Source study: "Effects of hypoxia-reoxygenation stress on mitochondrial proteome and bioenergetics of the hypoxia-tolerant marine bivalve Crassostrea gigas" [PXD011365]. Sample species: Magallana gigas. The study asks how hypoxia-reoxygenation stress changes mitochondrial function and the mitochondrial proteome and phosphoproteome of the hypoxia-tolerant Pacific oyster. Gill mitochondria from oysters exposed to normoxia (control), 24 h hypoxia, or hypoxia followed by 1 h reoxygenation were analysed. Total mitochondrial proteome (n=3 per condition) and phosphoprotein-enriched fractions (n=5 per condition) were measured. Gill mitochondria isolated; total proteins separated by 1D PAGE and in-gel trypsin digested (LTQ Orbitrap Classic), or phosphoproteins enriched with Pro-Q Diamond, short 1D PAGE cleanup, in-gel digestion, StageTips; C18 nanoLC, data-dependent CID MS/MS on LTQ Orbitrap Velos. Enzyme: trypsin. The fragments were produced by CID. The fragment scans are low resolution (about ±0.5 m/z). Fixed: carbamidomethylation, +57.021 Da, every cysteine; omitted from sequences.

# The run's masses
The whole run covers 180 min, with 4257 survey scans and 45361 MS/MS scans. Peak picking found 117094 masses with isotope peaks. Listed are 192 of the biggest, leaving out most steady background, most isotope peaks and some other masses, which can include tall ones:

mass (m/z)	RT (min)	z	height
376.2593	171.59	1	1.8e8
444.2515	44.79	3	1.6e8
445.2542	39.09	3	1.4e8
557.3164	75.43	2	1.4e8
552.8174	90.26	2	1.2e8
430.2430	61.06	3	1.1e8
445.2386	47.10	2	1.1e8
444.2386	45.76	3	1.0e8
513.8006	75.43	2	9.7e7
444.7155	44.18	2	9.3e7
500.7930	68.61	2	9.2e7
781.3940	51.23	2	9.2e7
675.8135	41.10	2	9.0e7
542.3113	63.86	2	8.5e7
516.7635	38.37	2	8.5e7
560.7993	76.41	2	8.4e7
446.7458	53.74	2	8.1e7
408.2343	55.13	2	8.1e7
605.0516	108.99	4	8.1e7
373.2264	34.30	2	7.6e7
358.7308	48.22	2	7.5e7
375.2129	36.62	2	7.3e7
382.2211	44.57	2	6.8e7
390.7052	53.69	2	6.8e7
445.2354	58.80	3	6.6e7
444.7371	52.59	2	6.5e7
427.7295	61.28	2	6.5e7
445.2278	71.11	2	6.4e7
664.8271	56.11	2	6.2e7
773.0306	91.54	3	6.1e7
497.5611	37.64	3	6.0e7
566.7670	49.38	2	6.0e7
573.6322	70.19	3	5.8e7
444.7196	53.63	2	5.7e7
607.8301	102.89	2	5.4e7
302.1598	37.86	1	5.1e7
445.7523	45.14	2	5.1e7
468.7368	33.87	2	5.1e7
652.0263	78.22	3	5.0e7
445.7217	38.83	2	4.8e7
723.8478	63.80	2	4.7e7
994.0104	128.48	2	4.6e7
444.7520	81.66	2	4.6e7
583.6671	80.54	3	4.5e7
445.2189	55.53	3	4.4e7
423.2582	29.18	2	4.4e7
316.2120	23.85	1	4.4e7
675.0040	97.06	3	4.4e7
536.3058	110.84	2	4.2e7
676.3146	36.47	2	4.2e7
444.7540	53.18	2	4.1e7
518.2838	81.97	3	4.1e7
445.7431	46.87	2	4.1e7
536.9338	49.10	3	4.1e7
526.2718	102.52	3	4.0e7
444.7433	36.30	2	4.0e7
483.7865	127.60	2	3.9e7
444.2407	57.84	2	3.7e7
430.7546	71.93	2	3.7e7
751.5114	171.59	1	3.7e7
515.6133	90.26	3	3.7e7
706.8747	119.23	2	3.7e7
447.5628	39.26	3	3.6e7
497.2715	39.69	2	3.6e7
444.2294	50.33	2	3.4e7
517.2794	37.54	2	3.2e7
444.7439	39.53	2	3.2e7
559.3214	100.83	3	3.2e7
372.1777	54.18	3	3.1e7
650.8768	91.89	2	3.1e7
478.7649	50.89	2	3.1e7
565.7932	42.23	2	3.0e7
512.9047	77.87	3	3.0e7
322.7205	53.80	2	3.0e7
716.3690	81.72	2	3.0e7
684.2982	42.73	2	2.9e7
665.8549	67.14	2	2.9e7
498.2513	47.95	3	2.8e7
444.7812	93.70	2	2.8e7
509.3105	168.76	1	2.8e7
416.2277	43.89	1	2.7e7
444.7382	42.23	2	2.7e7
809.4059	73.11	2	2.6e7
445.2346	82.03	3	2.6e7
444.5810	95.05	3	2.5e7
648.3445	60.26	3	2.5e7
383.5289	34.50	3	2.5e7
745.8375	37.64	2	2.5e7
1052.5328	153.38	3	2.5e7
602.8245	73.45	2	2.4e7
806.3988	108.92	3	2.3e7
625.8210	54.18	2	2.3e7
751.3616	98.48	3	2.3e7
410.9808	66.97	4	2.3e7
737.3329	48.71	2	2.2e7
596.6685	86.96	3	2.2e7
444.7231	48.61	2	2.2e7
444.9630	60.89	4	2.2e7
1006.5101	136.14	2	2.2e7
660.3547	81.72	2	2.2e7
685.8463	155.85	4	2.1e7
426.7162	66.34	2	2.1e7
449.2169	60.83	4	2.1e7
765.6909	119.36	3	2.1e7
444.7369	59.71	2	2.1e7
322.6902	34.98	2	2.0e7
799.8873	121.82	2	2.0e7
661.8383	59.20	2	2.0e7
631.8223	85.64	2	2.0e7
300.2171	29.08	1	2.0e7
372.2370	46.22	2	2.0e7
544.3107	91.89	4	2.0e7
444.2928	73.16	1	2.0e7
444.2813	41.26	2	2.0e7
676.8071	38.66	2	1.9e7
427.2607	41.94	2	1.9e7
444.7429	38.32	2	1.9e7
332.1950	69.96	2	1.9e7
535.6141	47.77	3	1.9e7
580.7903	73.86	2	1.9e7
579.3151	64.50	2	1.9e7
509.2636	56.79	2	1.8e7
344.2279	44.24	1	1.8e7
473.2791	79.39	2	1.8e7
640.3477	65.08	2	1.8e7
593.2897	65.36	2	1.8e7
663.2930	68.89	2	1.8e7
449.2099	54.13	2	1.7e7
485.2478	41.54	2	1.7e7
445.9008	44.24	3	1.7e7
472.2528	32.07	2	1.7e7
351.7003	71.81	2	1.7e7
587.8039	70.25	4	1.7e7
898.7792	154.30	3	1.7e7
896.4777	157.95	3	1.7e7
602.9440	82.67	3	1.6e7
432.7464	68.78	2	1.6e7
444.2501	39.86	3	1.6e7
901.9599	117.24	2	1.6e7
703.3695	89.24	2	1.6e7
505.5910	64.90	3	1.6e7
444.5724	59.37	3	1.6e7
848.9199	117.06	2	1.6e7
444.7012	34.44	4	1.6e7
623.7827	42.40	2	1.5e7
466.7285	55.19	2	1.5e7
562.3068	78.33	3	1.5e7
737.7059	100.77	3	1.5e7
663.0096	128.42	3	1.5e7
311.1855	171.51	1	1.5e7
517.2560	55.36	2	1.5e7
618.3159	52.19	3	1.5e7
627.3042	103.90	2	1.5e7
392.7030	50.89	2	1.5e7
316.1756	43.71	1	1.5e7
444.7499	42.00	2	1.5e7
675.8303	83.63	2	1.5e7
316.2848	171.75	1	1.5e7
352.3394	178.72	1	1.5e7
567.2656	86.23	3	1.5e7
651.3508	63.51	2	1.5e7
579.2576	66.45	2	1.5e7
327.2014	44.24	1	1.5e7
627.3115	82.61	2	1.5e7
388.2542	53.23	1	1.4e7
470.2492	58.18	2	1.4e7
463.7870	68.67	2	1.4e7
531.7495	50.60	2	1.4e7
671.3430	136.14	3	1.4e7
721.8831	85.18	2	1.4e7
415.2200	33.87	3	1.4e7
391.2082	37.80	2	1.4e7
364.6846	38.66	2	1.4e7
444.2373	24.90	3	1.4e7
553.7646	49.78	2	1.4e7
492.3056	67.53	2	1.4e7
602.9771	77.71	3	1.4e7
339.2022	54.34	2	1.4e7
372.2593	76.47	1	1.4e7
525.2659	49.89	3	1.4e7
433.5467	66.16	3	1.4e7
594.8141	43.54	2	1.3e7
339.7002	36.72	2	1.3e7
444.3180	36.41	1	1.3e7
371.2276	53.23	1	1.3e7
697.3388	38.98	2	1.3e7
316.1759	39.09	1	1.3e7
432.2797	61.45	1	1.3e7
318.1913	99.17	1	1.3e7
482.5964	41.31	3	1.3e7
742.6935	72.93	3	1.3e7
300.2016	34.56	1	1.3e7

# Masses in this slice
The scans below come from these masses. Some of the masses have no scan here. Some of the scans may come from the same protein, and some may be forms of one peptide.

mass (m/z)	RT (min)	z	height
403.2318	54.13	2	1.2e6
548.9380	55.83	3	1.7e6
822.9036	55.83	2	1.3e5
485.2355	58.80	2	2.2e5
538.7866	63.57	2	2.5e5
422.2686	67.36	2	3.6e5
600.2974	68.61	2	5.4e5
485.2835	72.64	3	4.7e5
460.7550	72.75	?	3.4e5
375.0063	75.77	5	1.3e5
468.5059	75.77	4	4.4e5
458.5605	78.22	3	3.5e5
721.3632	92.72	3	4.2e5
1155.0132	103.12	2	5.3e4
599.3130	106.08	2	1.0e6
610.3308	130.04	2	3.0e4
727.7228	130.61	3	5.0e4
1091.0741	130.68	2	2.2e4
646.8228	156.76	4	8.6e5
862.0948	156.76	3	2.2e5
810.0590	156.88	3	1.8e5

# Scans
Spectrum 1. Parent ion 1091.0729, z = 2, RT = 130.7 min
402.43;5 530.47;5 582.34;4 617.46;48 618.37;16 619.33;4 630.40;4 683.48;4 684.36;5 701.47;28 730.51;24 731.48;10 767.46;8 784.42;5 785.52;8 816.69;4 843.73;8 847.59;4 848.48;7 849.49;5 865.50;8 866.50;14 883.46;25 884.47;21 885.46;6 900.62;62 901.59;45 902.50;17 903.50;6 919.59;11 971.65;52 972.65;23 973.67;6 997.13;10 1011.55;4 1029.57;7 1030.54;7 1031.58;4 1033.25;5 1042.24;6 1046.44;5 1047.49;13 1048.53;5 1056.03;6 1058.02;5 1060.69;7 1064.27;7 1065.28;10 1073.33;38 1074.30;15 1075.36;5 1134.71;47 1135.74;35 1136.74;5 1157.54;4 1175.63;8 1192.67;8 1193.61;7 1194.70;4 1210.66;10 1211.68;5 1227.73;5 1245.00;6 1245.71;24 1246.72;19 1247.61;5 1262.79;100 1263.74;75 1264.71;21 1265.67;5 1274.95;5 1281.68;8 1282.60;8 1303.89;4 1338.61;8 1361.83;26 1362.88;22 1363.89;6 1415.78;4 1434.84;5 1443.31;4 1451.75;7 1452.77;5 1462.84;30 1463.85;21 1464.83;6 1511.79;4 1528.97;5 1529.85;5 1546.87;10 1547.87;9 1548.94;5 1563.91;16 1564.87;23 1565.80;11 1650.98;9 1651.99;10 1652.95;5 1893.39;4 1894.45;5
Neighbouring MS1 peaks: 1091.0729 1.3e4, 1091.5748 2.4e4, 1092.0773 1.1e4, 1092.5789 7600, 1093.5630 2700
Peptide call: STLDNSTTVQYAGLISQLAAK
Conf.: high
Peak annotations: y4 402.43; y5 530.47; y6 617.46; b6 618.37; b6 13C 619.33; b7-H2O 701.47; y7 730.51; y7 13C 731.48; y8 843.73; y17++ or y9-NH3 883.46; y9 900.62; y9 13C 901.59; b9 919.59; y10 971.65; y10 13C 972.65; y19++ 997.13; b10-H2O 1029.57; b10-NH3 1030.54; b10-NH3 13C 1031.58; b10 1047.49; b10 13C 1048.53; y11 1134.71; y11 13C 1135.74; b11-H2O 1192.67; b11 1210.66; b11 13C 1211.68; y12-NH3 1245.71; y12-NH3 13C 1246.72; y12 1262.79; y12 13C 1263.74; b12 1281.68; b12 13C 1282.60; b13 1338.61; y13 1361.83; y13 13C 1362.88; b14-NH3 1434.84; b14 1451.75; b14 13C 1452.77; y14 1462.84; y14 13C 1463.85; b15-H2O or y15-NH3 1546.87; y15 1563.91; b15 1564.87; b15 13C 1565.80; y16 1650.98; y16 13C 1651.99

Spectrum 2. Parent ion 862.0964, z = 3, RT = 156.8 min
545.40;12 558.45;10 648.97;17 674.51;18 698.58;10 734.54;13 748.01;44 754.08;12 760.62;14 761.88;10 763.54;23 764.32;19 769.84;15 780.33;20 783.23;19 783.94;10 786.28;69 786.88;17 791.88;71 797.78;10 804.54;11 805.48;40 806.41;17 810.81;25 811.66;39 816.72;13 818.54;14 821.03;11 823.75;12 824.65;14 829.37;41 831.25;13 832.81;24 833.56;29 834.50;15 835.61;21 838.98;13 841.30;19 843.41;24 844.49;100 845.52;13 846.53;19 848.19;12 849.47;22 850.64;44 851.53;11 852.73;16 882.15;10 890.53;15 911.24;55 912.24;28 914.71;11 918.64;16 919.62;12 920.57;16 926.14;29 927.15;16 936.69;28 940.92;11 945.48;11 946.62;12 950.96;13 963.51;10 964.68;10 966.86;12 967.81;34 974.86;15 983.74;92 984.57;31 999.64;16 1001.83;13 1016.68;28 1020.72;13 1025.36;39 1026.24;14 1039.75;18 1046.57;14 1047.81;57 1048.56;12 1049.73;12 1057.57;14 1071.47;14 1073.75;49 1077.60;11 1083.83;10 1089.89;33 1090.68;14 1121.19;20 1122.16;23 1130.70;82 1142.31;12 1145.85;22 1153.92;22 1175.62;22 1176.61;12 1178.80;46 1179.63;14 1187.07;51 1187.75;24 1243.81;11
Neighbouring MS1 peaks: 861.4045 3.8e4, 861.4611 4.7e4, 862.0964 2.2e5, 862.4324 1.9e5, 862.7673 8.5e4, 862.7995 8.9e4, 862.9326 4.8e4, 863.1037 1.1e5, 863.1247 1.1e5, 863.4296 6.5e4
Peptide call: VEDFKDSVVNYLEQLMENQKR
Conf.: high
Peak annotations: y4 545.40; b11++ 648.97; y18+++ 748.01; b13++ 769.84; y19+++ 786.28; y6 805.48; y6 13C 806.41; y20+++ 829.37; b15++ 890.53; b8 920.57; y15++ 926.14; y16++ 983.74; b17++ 1020.72; y8 1046.57; y17++ 1047.81; b18++ 1077.60; y18++ 1121.19; y9 1175.62; y9 13C 1176.61; y19++ 1178.80

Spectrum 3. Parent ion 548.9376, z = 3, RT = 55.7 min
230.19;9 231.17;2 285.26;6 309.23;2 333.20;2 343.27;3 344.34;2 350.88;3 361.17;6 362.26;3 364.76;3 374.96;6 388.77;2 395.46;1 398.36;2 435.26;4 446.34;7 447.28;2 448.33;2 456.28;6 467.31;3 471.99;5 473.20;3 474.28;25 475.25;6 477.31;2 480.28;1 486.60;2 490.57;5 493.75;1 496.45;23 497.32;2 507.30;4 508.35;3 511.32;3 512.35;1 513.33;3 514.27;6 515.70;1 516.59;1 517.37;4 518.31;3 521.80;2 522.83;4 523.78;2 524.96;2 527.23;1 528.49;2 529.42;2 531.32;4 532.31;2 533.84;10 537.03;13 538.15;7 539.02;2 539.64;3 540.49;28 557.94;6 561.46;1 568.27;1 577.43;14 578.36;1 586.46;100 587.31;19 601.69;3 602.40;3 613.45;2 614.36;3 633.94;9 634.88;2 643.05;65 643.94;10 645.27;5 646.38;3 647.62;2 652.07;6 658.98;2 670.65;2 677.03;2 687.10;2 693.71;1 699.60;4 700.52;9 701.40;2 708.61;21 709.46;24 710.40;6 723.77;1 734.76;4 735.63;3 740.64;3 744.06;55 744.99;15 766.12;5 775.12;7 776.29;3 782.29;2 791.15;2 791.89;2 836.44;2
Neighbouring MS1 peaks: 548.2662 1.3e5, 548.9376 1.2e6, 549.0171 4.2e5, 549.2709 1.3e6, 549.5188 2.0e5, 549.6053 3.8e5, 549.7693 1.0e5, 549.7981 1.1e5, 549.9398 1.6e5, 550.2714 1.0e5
Peptide call: SAAMLGTAEEHTALSR
Conf.: high
Peak annotations: b3 230.19; b4 361.17; y4 446.34; y4 13C 447.28; b5 474.28; b5 13C 475.25; y14+++ 496.45; b6 531.32; y11-H2O++ 577.43; y11++ 586.46; y12-H2O++ 633.94; y12++ 643.05; y13++ 708.61; y14++ 744.06

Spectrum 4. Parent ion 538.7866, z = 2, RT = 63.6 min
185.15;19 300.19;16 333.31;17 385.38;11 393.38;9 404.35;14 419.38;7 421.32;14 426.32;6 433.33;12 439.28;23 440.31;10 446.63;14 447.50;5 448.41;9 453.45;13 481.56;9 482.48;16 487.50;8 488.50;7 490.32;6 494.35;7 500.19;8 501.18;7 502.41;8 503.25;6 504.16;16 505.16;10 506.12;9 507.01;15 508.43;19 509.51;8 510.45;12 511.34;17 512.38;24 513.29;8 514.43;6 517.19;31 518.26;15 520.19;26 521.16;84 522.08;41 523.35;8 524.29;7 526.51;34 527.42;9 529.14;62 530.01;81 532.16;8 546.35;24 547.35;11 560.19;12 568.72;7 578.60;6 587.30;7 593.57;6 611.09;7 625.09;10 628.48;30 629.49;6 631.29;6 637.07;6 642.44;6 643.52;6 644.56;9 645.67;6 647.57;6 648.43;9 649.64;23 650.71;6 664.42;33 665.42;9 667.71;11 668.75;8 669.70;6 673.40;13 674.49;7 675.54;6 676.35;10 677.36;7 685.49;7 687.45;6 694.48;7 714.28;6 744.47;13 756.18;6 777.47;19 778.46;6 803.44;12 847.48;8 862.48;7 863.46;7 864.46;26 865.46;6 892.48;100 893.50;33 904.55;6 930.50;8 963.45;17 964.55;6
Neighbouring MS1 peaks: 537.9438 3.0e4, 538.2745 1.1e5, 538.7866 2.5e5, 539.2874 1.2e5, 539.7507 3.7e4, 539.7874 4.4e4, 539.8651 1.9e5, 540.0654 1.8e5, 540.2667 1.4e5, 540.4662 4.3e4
Peptide call: LADLM[Oxidation]LAGEK
Conf.: high
Peak annotations: b2 185.15; b3 300.19; y3 333.31; a4 385.38; y4 404.35; y9++ 482.48; y5 517.19; prec-H2O++ 530.01; y6 664.42; y6 13C 665.42; b6 673.40; b7 744.47; y7 777.47; y7 13C 778.46; y8 892.48; y8 13C 893.50; b9 930.50; y9 963.45; y9 13C 964.55

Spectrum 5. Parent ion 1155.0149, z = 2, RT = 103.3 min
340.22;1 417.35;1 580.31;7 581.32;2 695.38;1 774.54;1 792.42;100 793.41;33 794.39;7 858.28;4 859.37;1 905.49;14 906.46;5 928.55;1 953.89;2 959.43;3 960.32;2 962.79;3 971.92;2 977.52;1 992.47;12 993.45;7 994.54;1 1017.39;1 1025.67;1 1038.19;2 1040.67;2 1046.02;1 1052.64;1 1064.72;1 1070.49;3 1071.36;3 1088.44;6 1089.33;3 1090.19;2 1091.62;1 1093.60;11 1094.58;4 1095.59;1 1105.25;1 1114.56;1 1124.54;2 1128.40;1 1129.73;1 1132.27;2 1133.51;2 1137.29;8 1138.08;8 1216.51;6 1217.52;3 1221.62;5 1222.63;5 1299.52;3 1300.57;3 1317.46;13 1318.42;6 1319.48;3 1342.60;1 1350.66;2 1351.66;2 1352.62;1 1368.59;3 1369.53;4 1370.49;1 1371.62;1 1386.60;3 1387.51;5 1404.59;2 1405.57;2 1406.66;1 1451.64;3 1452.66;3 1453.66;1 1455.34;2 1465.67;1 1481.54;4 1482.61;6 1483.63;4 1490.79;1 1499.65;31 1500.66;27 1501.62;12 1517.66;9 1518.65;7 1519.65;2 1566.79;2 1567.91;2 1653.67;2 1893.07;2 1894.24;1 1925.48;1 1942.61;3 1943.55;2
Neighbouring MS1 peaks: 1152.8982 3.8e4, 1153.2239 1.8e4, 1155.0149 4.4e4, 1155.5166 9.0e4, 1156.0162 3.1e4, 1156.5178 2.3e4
Peptide call: no peptide assigned

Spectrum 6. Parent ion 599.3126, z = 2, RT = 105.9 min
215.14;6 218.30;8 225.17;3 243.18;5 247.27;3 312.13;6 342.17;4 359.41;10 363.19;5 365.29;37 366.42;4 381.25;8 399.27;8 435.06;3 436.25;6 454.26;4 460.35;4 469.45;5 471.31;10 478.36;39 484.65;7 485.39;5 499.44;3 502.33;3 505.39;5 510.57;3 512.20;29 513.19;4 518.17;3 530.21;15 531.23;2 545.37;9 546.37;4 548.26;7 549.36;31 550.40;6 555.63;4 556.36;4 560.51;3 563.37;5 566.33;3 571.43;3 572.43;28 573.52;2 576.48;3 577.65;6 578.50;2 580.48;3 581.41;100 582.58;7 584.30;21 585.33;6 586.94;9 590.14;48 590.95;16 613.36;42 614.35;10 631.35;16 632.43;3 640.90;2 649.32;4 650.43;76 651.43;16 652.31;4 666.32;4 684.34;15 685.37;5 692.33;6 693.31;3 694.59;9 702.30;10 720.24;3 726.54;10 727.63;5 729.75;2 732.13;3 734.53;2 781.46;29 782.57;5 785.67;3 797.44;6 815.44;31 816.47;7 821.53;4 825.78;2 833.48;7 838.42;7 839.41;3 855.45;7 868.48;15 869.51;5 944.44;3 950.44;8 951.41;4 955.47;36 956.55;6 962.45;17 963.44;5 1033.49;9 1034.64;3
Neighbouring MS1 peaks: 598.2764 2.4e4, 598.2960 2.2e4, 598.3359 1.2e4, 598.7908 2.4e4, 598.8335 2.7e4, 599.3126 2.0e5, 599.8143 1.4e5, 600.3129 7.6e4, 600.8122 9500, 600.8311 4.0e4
Peptide call: ELSSMTALFAK
Conf.: high
Peak annotations: a2 215.14; y2 218.30; b2-H2O 225.17; b2 243.18; b3-H2O 312.13; y3 365.29; y3 13C 366.42; b4-H2O 399.27; y4-H2O 460.35; y4 478.36; b5-H2O 530.21; b5-H2O 13C 531.23; b5 548.26; y5 549.36; y5 13C 550.40; prec-H2O++ 590.14; b6-H2O 631.35; b6 649.32; y6 650.43; y6 13C 651.43; b7-H2O 702.30; y7 781.46; y7 13C 782.57; b8-H2O 815.44; b8-H2O 13C 816.47; b8 833.48; y8 868.48; y8 13C 869.51; y9 955.47; y9 13C 956.55; b9-H2O 962.45; b9-H2O 13C 963.44; b10-H2O 1033.49; b10-H2O 13C 1034.64

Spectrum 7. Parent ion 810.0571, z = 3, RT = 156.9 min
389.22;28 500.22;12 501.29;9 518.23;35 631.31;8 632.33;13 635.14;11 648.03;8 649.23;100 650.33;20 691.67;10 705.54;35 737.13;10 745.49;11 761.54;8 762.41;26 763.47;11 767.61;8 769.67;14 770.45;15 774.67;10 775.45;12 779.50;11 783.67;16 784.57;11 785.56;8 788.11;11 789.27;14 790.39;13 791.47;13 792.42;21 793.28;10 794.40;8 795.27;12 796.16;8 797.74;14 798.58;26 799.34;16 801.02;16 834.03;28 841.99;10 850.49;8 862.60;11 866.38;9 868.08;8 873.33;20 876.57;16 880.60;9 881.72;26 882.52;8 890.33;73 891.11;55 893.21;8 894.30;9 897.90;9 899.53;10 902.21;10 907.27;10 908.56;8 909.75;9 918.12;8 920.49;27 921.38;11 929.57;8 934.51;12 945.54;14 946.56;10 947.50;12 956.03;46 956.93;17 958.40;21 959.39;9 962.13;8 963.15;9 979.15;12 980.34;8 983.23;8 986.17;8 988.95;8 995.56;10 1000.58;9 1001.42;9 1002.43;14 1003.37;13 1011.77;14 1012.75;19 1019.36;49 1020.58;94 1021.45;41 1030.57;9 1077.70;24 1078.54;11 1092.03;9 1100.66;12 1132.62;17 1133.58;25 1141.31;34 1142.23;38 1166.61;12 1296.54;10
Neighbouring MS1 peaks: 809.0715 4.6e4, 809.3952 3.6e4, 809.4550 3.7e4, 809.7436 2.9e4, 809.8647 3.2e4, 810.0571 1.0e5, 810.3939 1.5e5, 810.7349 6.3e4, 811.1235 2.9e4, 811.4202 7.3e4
Compared with scan 2, this peptide measures about 156.12 Da lighter. The peaks in common include that scan's b8, b17++ and b18++. Shifted by that mass, divided by the ion's charge: scan 2's y4 to 389.22 (y3 here), y6 to 649.23 (y5 here), y8 to 890.33 (y7 here), y19++ to 1100.66 (y18++ here).
Peptide call: VEDFKDSVVNYLEQLMENQK
Conf.: fairly high
Peak annotations: y3 389.22; y4 518.23; y5-H2O 631.31; y5 649.23; y5 13C 650.33; y11++ or b12++ 705.54; y6 762.41; y6 13C 763.47; b14++ 834.03; y7 890.33; b8 920.49; b8 13C 921.38; b16++ 956.03; y8-H2O or b9-H2O 1001.42; b9-NH3 or y8-NH3 1002.43; y8 or b9 1019.36; b17++ 1020.58; b18++ 1077.70; y18++ 1100.66; y9 1132.62; b10 1133.58; b19++ 1141.31; b11 1296.54

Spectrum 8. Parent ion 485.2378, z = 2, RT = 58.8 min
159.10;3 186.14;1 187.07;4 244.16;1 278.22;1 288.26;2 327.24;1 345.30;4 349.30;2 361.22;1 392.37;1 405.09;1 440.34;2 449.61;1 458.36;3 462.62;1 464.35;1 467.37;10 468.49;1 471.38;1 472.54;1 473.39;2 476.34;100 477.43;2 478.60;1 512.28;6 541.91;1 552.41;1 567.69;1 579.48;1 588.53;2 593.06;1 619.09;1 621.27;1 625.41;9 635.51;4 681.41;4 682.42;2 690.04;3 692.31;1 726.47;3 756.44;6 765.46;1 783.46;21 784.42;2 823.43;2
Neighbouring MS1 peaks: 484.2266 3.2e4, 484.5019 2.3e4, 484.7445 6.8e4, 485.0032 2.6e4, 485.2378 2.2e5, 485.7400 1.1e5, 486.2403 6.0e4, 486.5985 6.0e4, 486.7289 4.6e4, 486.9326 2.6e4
Peptide call: DAGTLYAMK
Conf.: high
Peak annotations: a2 159.10; b2 187.07; b4 345.30; b5 458.36; prec-H2O++ 476.34; y4 512.28; y5 625.41; y6 726.47; y7 783.46; y7 13C 784.42; b8 823.43

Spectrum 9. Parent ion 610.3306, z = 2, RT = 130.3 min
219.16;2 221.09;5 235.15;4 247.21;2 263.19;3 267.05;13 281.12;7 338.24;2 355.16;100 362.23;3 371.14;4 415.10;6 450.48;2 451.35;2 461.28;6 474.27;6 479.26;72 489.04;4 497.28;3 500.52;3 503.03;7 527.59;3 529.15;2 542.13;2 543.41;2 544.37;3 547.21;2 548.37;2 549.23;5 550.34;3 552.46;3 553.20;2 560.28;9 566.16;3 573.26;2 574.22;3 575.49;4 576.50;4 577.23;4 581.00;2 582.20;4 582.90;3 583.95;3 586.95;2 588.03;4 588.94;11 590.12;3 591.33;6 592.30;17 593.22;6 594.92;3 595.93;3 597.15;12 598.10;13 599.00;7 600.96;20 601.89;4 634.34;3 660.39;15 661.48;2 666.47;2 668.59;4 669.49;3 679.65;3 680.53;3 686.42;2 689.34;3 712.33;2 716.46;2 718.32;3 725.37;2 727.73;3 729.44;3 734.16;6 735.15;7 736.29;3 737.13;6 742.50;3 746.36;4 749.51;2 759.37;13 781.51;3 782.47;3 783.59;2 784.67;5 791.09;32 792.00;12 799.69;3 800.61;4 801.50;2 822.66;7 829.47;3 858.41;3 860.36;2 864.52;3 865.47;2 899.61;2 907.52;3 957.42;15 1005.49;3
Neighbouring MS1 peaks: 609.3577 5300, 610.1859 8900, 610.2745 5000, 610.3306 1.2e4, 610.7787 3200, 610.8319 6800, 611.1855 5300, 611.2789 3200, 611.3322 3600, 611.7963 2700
Peptide call: VDFVVWPVMK
Conf.: fairly high
Peak annotations: b3 362.23; b4 461.28; y4 474.27; b5 560.28; y5 660.39; y5 13C 661.48; b6 746.36; y6 759.37

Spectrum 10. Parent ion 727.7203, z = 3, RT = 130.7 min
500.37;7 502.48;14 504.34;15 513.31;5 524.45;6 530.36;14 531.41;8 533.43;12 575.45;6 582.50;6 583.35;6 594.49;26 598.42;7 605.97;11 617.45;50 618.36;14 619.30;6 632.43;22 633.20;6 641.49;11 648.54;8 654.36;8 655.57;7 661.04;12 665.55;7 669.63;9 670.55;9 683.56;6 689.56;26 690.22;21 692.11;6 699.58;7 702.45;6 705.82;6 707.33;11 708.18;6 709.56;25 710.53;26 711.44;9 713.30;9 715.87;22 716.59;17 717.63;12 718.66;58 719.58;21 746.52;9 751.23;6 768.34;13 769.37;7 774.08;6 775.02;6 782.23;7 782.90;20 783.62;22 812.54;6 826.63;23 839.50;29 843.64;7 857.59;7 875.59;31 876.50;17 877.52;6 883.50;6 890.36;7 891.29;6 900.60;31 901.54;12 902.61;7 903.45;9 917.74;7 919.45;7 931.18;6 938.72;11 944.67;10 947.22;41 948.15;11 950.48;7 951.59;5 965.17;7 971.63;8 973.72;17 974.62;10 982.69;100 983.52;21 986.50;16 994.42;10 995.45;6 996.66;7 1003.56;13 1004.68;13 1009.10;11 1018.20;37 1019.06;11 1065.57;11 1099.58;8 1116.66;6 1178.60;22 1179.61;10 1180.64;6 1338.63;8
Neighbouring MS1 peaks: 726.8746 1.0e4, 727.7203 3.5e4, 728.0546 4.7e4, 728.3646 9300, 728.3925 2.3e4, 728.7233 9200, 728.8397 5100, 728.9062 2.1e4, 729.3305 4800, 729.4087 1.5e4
Same neutral mass as scan 1, at another charge and at about the same time. Recurring here: that scan's b9, b13, y5, y6, y8, y9 and y10.
Peptide call: STLDNSTTVQYAGLISQLAAK
Conf.: fairly high
Peak annotations: b10++ 524.45; y5 530.36; b11++ 605.97; y6 617.45; b12++ 641.49; b13-H2O++ 661.04; b15++ or y15++ 782.90; y8 843.64; y9 900.60; y9 13C 901.54; b9 919.45; b18++ 947.22; y10 971.63; b19-H2O++ 973.72; b19++ 982.69; b20++ 1018.20; b13 1338.63

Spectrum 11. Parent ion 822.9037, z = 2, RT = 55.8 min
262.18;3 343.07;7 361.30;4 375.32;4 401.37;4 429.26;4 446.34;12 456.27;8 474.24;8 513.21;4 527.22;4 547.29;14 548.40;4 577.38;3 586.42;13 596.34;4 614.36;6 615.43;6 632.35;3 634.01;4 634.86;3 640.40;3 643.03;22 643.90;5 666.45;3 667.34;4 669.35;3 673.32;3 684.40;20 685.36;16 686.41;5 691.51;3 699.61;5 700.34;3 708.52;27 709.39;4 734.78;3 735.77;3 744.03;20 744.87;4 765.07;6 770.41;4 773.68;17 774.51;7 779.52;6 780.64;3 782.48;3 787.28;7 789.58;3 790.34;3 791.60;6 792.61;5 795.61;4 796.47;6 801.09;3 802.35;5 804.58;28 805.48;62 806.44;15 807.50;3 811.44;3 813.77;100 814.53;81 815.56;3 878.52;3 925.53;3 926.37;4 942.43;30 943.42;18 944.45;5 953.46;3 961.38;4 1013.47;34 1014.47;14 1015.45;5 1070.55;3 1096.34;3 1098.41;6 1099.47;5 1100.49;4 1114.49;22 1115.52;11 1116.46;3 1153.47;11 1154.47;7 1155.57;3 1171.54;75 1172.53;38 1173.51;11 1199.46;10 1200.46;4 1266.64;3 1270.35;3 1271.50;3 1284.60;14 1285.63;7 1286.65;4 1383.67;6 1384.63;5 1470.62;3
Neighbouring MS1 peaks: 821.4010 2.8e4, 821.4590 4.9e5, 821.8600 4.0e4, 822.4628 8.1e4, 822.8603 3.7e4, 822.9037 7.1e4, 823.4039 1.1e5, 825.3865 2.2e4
The same neutral mass as scan 3, in a different charge state and at about the same time. The peaks in common include that scan's b5, y4, y11++, y12++, y13++ and y14++.
Peptide call: SAAMLGTAEEHTALSR
Conf.: high
Peak annotations: y2 262.18; b4-H2O 343.07; y3 375.32; y4-NH3 429.26; y4 446.34; b5-H2O 456.27; b5 474.24; b6-H2O 513.21; y5 547.29; y5 13C 548.40; y11++ 586.42; b7-H2O 614.36; b7 632.35; y12++ 643.03; y6-NH3 667.34; y6 684.40; y13++ 708.52; y14++ 744.03; prec-H2O++ 813.77; y8 942.43; b10 961.38; y9 1013.47; y9 13C 1014.47; b11 1098.41; b11 13C 1099.47; y10 1114.49; y10 13C 1115.52; y11-H2O 1153.47; y11 1171.54; y11 13C 1172.53; b12 1199.46; b12 13C 1200.46; y12-H2O 1266.64; y12 1284.60; y12 13C 1285.63; b14 1383.67; b14 13C 1384.63; b15 1470.62

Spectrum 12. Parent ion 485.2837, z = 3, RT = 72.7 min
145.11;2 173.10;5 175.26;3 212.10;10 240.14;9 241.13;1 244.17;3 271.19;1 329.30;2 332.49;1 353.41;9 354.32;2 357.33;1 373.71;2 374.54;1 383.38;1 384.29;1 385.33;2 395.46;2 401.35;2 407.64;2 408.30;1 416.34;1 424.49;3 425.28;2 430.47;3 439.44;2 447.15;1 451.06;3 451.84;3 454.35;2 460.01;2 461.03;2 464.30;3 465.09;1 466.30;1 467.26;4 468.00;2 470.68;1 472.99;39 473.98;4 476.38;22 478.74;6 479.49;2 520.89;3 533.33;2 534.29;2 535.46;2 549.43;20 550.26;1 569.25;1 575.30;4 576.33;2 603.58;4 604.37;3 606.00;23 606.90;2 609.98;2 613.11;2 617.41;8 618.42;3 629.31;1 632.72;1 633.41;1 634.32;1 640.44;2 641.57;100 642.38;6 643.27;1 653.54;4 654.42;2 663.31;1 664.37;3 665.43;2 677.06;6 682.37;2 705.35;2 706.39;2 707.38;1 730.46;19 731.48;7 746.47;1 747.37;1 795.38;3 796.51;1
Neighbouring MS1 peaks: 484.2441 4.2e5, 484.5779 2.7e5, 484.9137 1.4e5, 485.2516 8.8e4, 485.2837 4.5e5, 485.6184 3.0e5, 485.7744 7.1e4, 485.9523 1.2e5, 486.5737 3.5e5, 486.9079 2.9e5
Peptide call: TAALGILGKDEPIR
Conf.: high
Peak annotations: b2 173.10; y1 175.26; b3 244.17; y8++ 464.30; y9++ 520.89; y10++ 549.43; y11++ 606.00; y12++ 641.57; y13++ 677.06

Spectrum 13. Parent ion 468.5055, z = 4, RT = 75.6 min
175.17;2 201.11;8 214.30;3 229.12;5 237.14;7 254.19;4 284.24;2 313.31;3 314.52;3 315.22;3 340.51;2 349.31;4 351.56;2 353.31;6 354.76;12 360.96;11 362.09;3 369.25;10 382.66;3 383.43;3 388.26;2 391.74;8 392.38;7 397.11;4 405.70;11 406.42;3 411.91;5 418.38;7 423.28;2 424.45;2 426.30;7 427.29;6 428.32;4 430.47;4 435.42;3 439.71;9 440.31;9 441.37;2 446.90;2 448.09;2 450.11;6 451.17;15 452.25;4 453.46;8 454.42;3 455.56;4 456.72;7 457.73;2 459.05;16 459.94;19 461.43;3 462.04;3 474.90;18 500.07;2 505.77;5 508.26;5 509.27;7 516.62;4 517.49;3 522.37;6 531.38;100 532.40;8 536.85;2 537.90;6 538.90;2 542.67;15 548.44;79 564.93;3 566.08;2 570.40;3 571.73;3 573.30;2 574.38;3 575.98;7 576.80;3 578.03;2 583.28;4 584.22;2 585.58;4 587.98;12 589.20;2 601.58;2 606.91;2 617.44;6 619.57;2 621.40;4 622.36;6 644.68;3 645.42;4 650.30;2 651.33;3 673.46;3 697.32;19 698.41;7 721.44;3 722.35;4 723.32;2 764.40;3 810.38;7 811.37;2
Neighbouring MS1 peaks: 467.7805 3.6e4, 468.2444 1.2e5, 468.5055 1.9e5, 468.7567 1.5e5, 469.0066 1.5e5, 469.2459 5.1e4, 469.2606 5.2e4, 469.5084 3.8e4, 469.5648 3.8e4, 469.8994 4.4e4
Peptide call: DLKPENILLDHEGHIK
Conf.: high
Peak annotations: b2 229.12; y9+++ 354.76; y6++ 360.96; b7++ 405.70; y8++ 474.90; y9++ 531.38; y14+++ 548.44; y10++ 587.98; b6 697.32; b6 13C 698.41; b7 810.38; b7 13C 811.37

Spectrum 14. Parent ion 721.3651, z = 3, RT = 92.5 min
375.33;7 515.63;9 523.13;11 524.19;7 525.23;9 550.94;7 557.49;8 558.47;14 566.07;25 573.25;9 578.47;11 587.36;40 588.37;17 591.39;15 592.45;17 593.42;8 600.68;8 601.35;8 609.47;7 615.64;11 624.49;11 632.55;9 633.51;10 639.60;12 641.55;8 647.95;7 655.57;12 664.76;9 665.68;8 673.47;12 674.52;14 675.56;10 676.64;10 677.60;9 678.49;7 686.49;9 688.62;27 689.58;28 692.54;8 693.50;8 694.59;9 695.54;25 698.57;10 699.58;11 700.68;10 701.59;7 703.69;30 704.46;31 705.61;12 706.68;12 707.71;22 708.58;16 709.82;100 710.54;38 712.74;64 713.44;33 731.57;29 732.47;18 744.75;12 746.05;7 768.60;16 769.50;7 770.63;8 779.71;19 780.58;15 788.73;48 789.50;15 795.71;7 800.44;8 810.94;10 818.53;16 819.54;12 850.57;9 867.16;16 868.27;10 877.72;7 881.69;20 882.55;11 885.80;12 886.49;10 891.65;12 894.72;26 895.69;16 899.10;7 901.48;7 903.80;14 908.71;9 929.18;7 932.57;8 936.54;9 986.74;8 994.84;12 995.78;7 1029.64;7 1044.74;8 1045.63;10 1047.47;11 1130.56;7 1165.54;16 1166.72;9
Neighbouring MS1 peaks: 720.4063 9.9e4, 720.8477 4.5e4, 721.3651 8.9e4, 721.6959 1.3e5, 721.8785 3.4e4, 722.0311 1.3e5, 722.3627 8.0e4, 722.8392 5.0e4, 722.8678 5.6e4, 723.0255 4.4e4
Peptide call: DLKPSNILYADNSGSPDSLR
Conf.: high
Peak annotations: y3 375.33; b9++ 523.13; y11-H2O++ 550.94; b10++ 558.47; y5 587.36; y5 13C 588.37; y12++ 641.55; b6 655.57; y6 674.52; y7 731.57; y7 13C 732.47; b7 768.60; b7 13C 769.50; b15++ 788.73; y8 818.53; b8 881.69; b8 13C 882.55; b17++ or y17-H2O++ 894.72; y17++ 903.80; b18-H2O++ 929.18; y9 932.57; b19++ 994.84; y10-H2O 1029.64; b9 1044.74

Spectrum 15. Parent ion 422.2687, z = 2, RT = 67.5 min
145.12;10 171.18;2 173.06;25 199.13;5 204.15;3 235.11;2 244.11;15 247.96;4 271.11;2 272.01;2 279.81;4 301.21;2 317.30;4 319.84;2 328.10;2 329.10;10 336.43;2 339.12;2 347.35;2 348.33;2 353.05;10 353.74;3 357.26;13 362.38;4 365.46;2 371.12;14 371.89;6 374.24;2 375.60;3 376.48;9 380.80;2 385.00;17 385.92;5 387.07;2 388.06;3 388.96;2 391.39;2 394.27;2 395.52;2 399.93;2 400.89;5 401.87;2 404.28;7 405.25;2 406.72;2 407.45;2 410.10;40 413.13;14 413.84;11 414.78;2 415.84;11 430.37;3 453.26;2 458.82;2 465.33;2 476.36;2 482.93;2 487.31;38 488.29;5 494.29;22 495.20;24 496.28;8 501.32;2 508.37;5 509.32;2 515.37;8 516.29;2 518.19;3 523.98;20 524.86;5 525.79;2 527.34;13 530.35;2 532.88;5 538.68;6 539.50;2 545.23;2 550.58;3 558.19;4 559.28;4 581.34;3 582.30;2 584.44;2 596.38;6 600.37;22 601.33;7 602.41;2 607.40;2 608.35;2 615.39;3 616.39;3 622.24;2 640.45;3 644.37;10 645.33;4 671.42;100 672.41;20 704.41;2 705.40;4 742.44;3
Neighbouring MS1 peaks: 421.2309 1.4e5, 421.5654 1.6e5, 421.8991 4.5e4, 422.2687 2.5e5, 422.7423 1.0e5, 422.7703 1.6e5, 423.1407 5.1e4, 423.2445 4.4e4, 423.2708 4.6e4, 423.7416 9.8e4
Peptide call: TAALGILGK
Conf.: high
Peak annotations: a2 145.12; b2 173.06; y2 204.15; b3 244.11; y3 317.30; b4 357.26; prec-H2O++ 413.13; y4 430.37; y5 487.31; y5 13C 488.29; b6 527.34; y6 600.37; y6 13C 601.33; b7 640.45; y7 671.42; y7 13C 672.41; y8 742.44

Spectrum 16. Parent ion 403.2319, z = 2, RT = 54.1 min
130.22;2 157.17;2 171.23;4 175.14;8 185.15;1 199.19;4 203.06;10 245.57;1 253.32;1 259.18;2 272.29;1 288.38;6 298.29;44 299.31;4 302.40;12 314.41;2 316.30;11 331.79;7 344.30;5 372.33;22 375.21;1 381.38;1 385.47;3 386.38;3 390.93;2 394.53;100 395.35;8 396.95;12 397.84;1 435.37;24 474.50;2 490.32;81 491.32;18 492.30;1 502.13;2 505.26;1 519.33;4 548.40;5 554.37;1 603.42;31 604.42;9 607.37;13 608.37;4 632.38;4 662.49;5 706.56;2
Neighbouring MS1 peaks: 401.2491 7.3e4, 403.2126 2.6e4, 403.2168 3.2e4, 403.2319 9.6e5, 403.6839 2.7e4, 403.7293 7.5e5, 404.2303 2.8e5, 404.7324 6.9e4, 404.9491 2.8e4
Peptide call: TTIPAFR
Conf.: very low
Peak annotations: y1 or a2 175.14; b2 203.06; b3-H2O 298.29; y5++ 302.40; b3 316.30; prec-H2O++ 394.53; y4 490.32; y4 13C 491.32; y5 603.42; y5 13C 604.42

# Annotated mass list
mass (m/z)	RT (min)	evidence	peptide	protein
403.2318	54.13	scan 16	TTIPAFR (only a guess)	Sorting nexin-2 (A0A8W8HP71), if the peptide is right
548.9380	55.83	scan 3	SAAMLGTAEEHTALSR	Sorting nexin-2 (A0A8W8HP71)
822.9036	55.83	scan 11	SAAMLGTAEEHTALSR	Sorting nexin-2 (A0A8W8HP71)
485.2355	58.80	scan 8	DAGTLYAMK	Ribosomal protein S6 kinase (A0A8W8J9Q4)
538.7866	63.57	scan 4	LADLM[Oxidation]LAGEK	Apoptosis-inducing factor 3 (K1QFI3)
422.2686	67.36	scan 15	TAALGILGK	Apoptosis-inducing factor 3 (K1QFI3)
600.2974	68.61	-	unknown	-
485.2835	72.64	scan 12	TAALGILGKDEPIR	Apoptosis-inducing factor 3 (K1QFI3)
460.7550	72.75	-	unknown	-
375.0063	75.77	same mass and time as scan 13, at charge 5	DLKPENILLDHEGHIK	Ribosomal protein S6 kinase (A0A8W8J9Q4)
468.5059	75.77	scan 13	DLKPENILLDHEGHIK	Ribosomal protein S6 kinase (A0A8W8J9Q4)
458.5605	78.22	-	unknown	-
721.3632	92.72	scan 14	DLKPSNILYADNSGSPDSLR	Ribosomal protein S6 kinase (A0A8W8J9Q4)
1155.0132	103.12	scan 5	unknown	-
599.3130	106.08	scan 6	ELSSMTALFAK	Sorting nexin-2 (A0A8W8HP71)
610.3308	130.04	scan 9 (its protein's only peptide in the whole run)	VDFVVWPVMK	Death domain-containing protein (A0A8W8KTU5) (rests on one peptide)
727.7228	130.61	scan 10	STLDNSTTVQYAGLISQLAAK	Dynein light chain roadblock (K1QQC1)
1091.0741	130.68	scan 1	STLDNSTTVQYAGLISQLAAK	Dynein light chain roadblock (K1QQC1)
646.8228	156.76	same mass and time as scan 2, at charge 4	VEDFKDSVVNYLEQLMENQKR	Sorting nexin-2 (A0A8W8HP71)
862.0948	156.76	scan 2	VEDFKDSVVNYLEQLMENQKR	Sorting nexin-2 (A0A8W8HP71)
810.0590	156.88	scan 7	VEDFKDSVVNYLEQLMENQK	Sorting nexin-2 (A0A8W8HP71)

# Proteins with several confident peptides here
- Scans 2, 3, 6, 7 and 11: 4 peptides of Sorting nexin-2 (A0A8W8HP71, Magallana gigas). These scans cover residues 329-355 and 476-496 of its 512 residues. Scan 16 may belong here too.
- Scans 4, 12 and 15: 3 peptides of Apoptosis-inducing factor 3 (CGI_10006300, K1QFI3, Magallana gigas). These scans cover residues 782-795 and 857-866 of its 890 residues.
- Scans 8, 13 and 14: 3 peptides of Ribosomal protein S6 kinase (A0A8W8J9Q4, Magallana gigas). These scans cover residues 82-90, 183-198 and 532-551 of its 733 residues.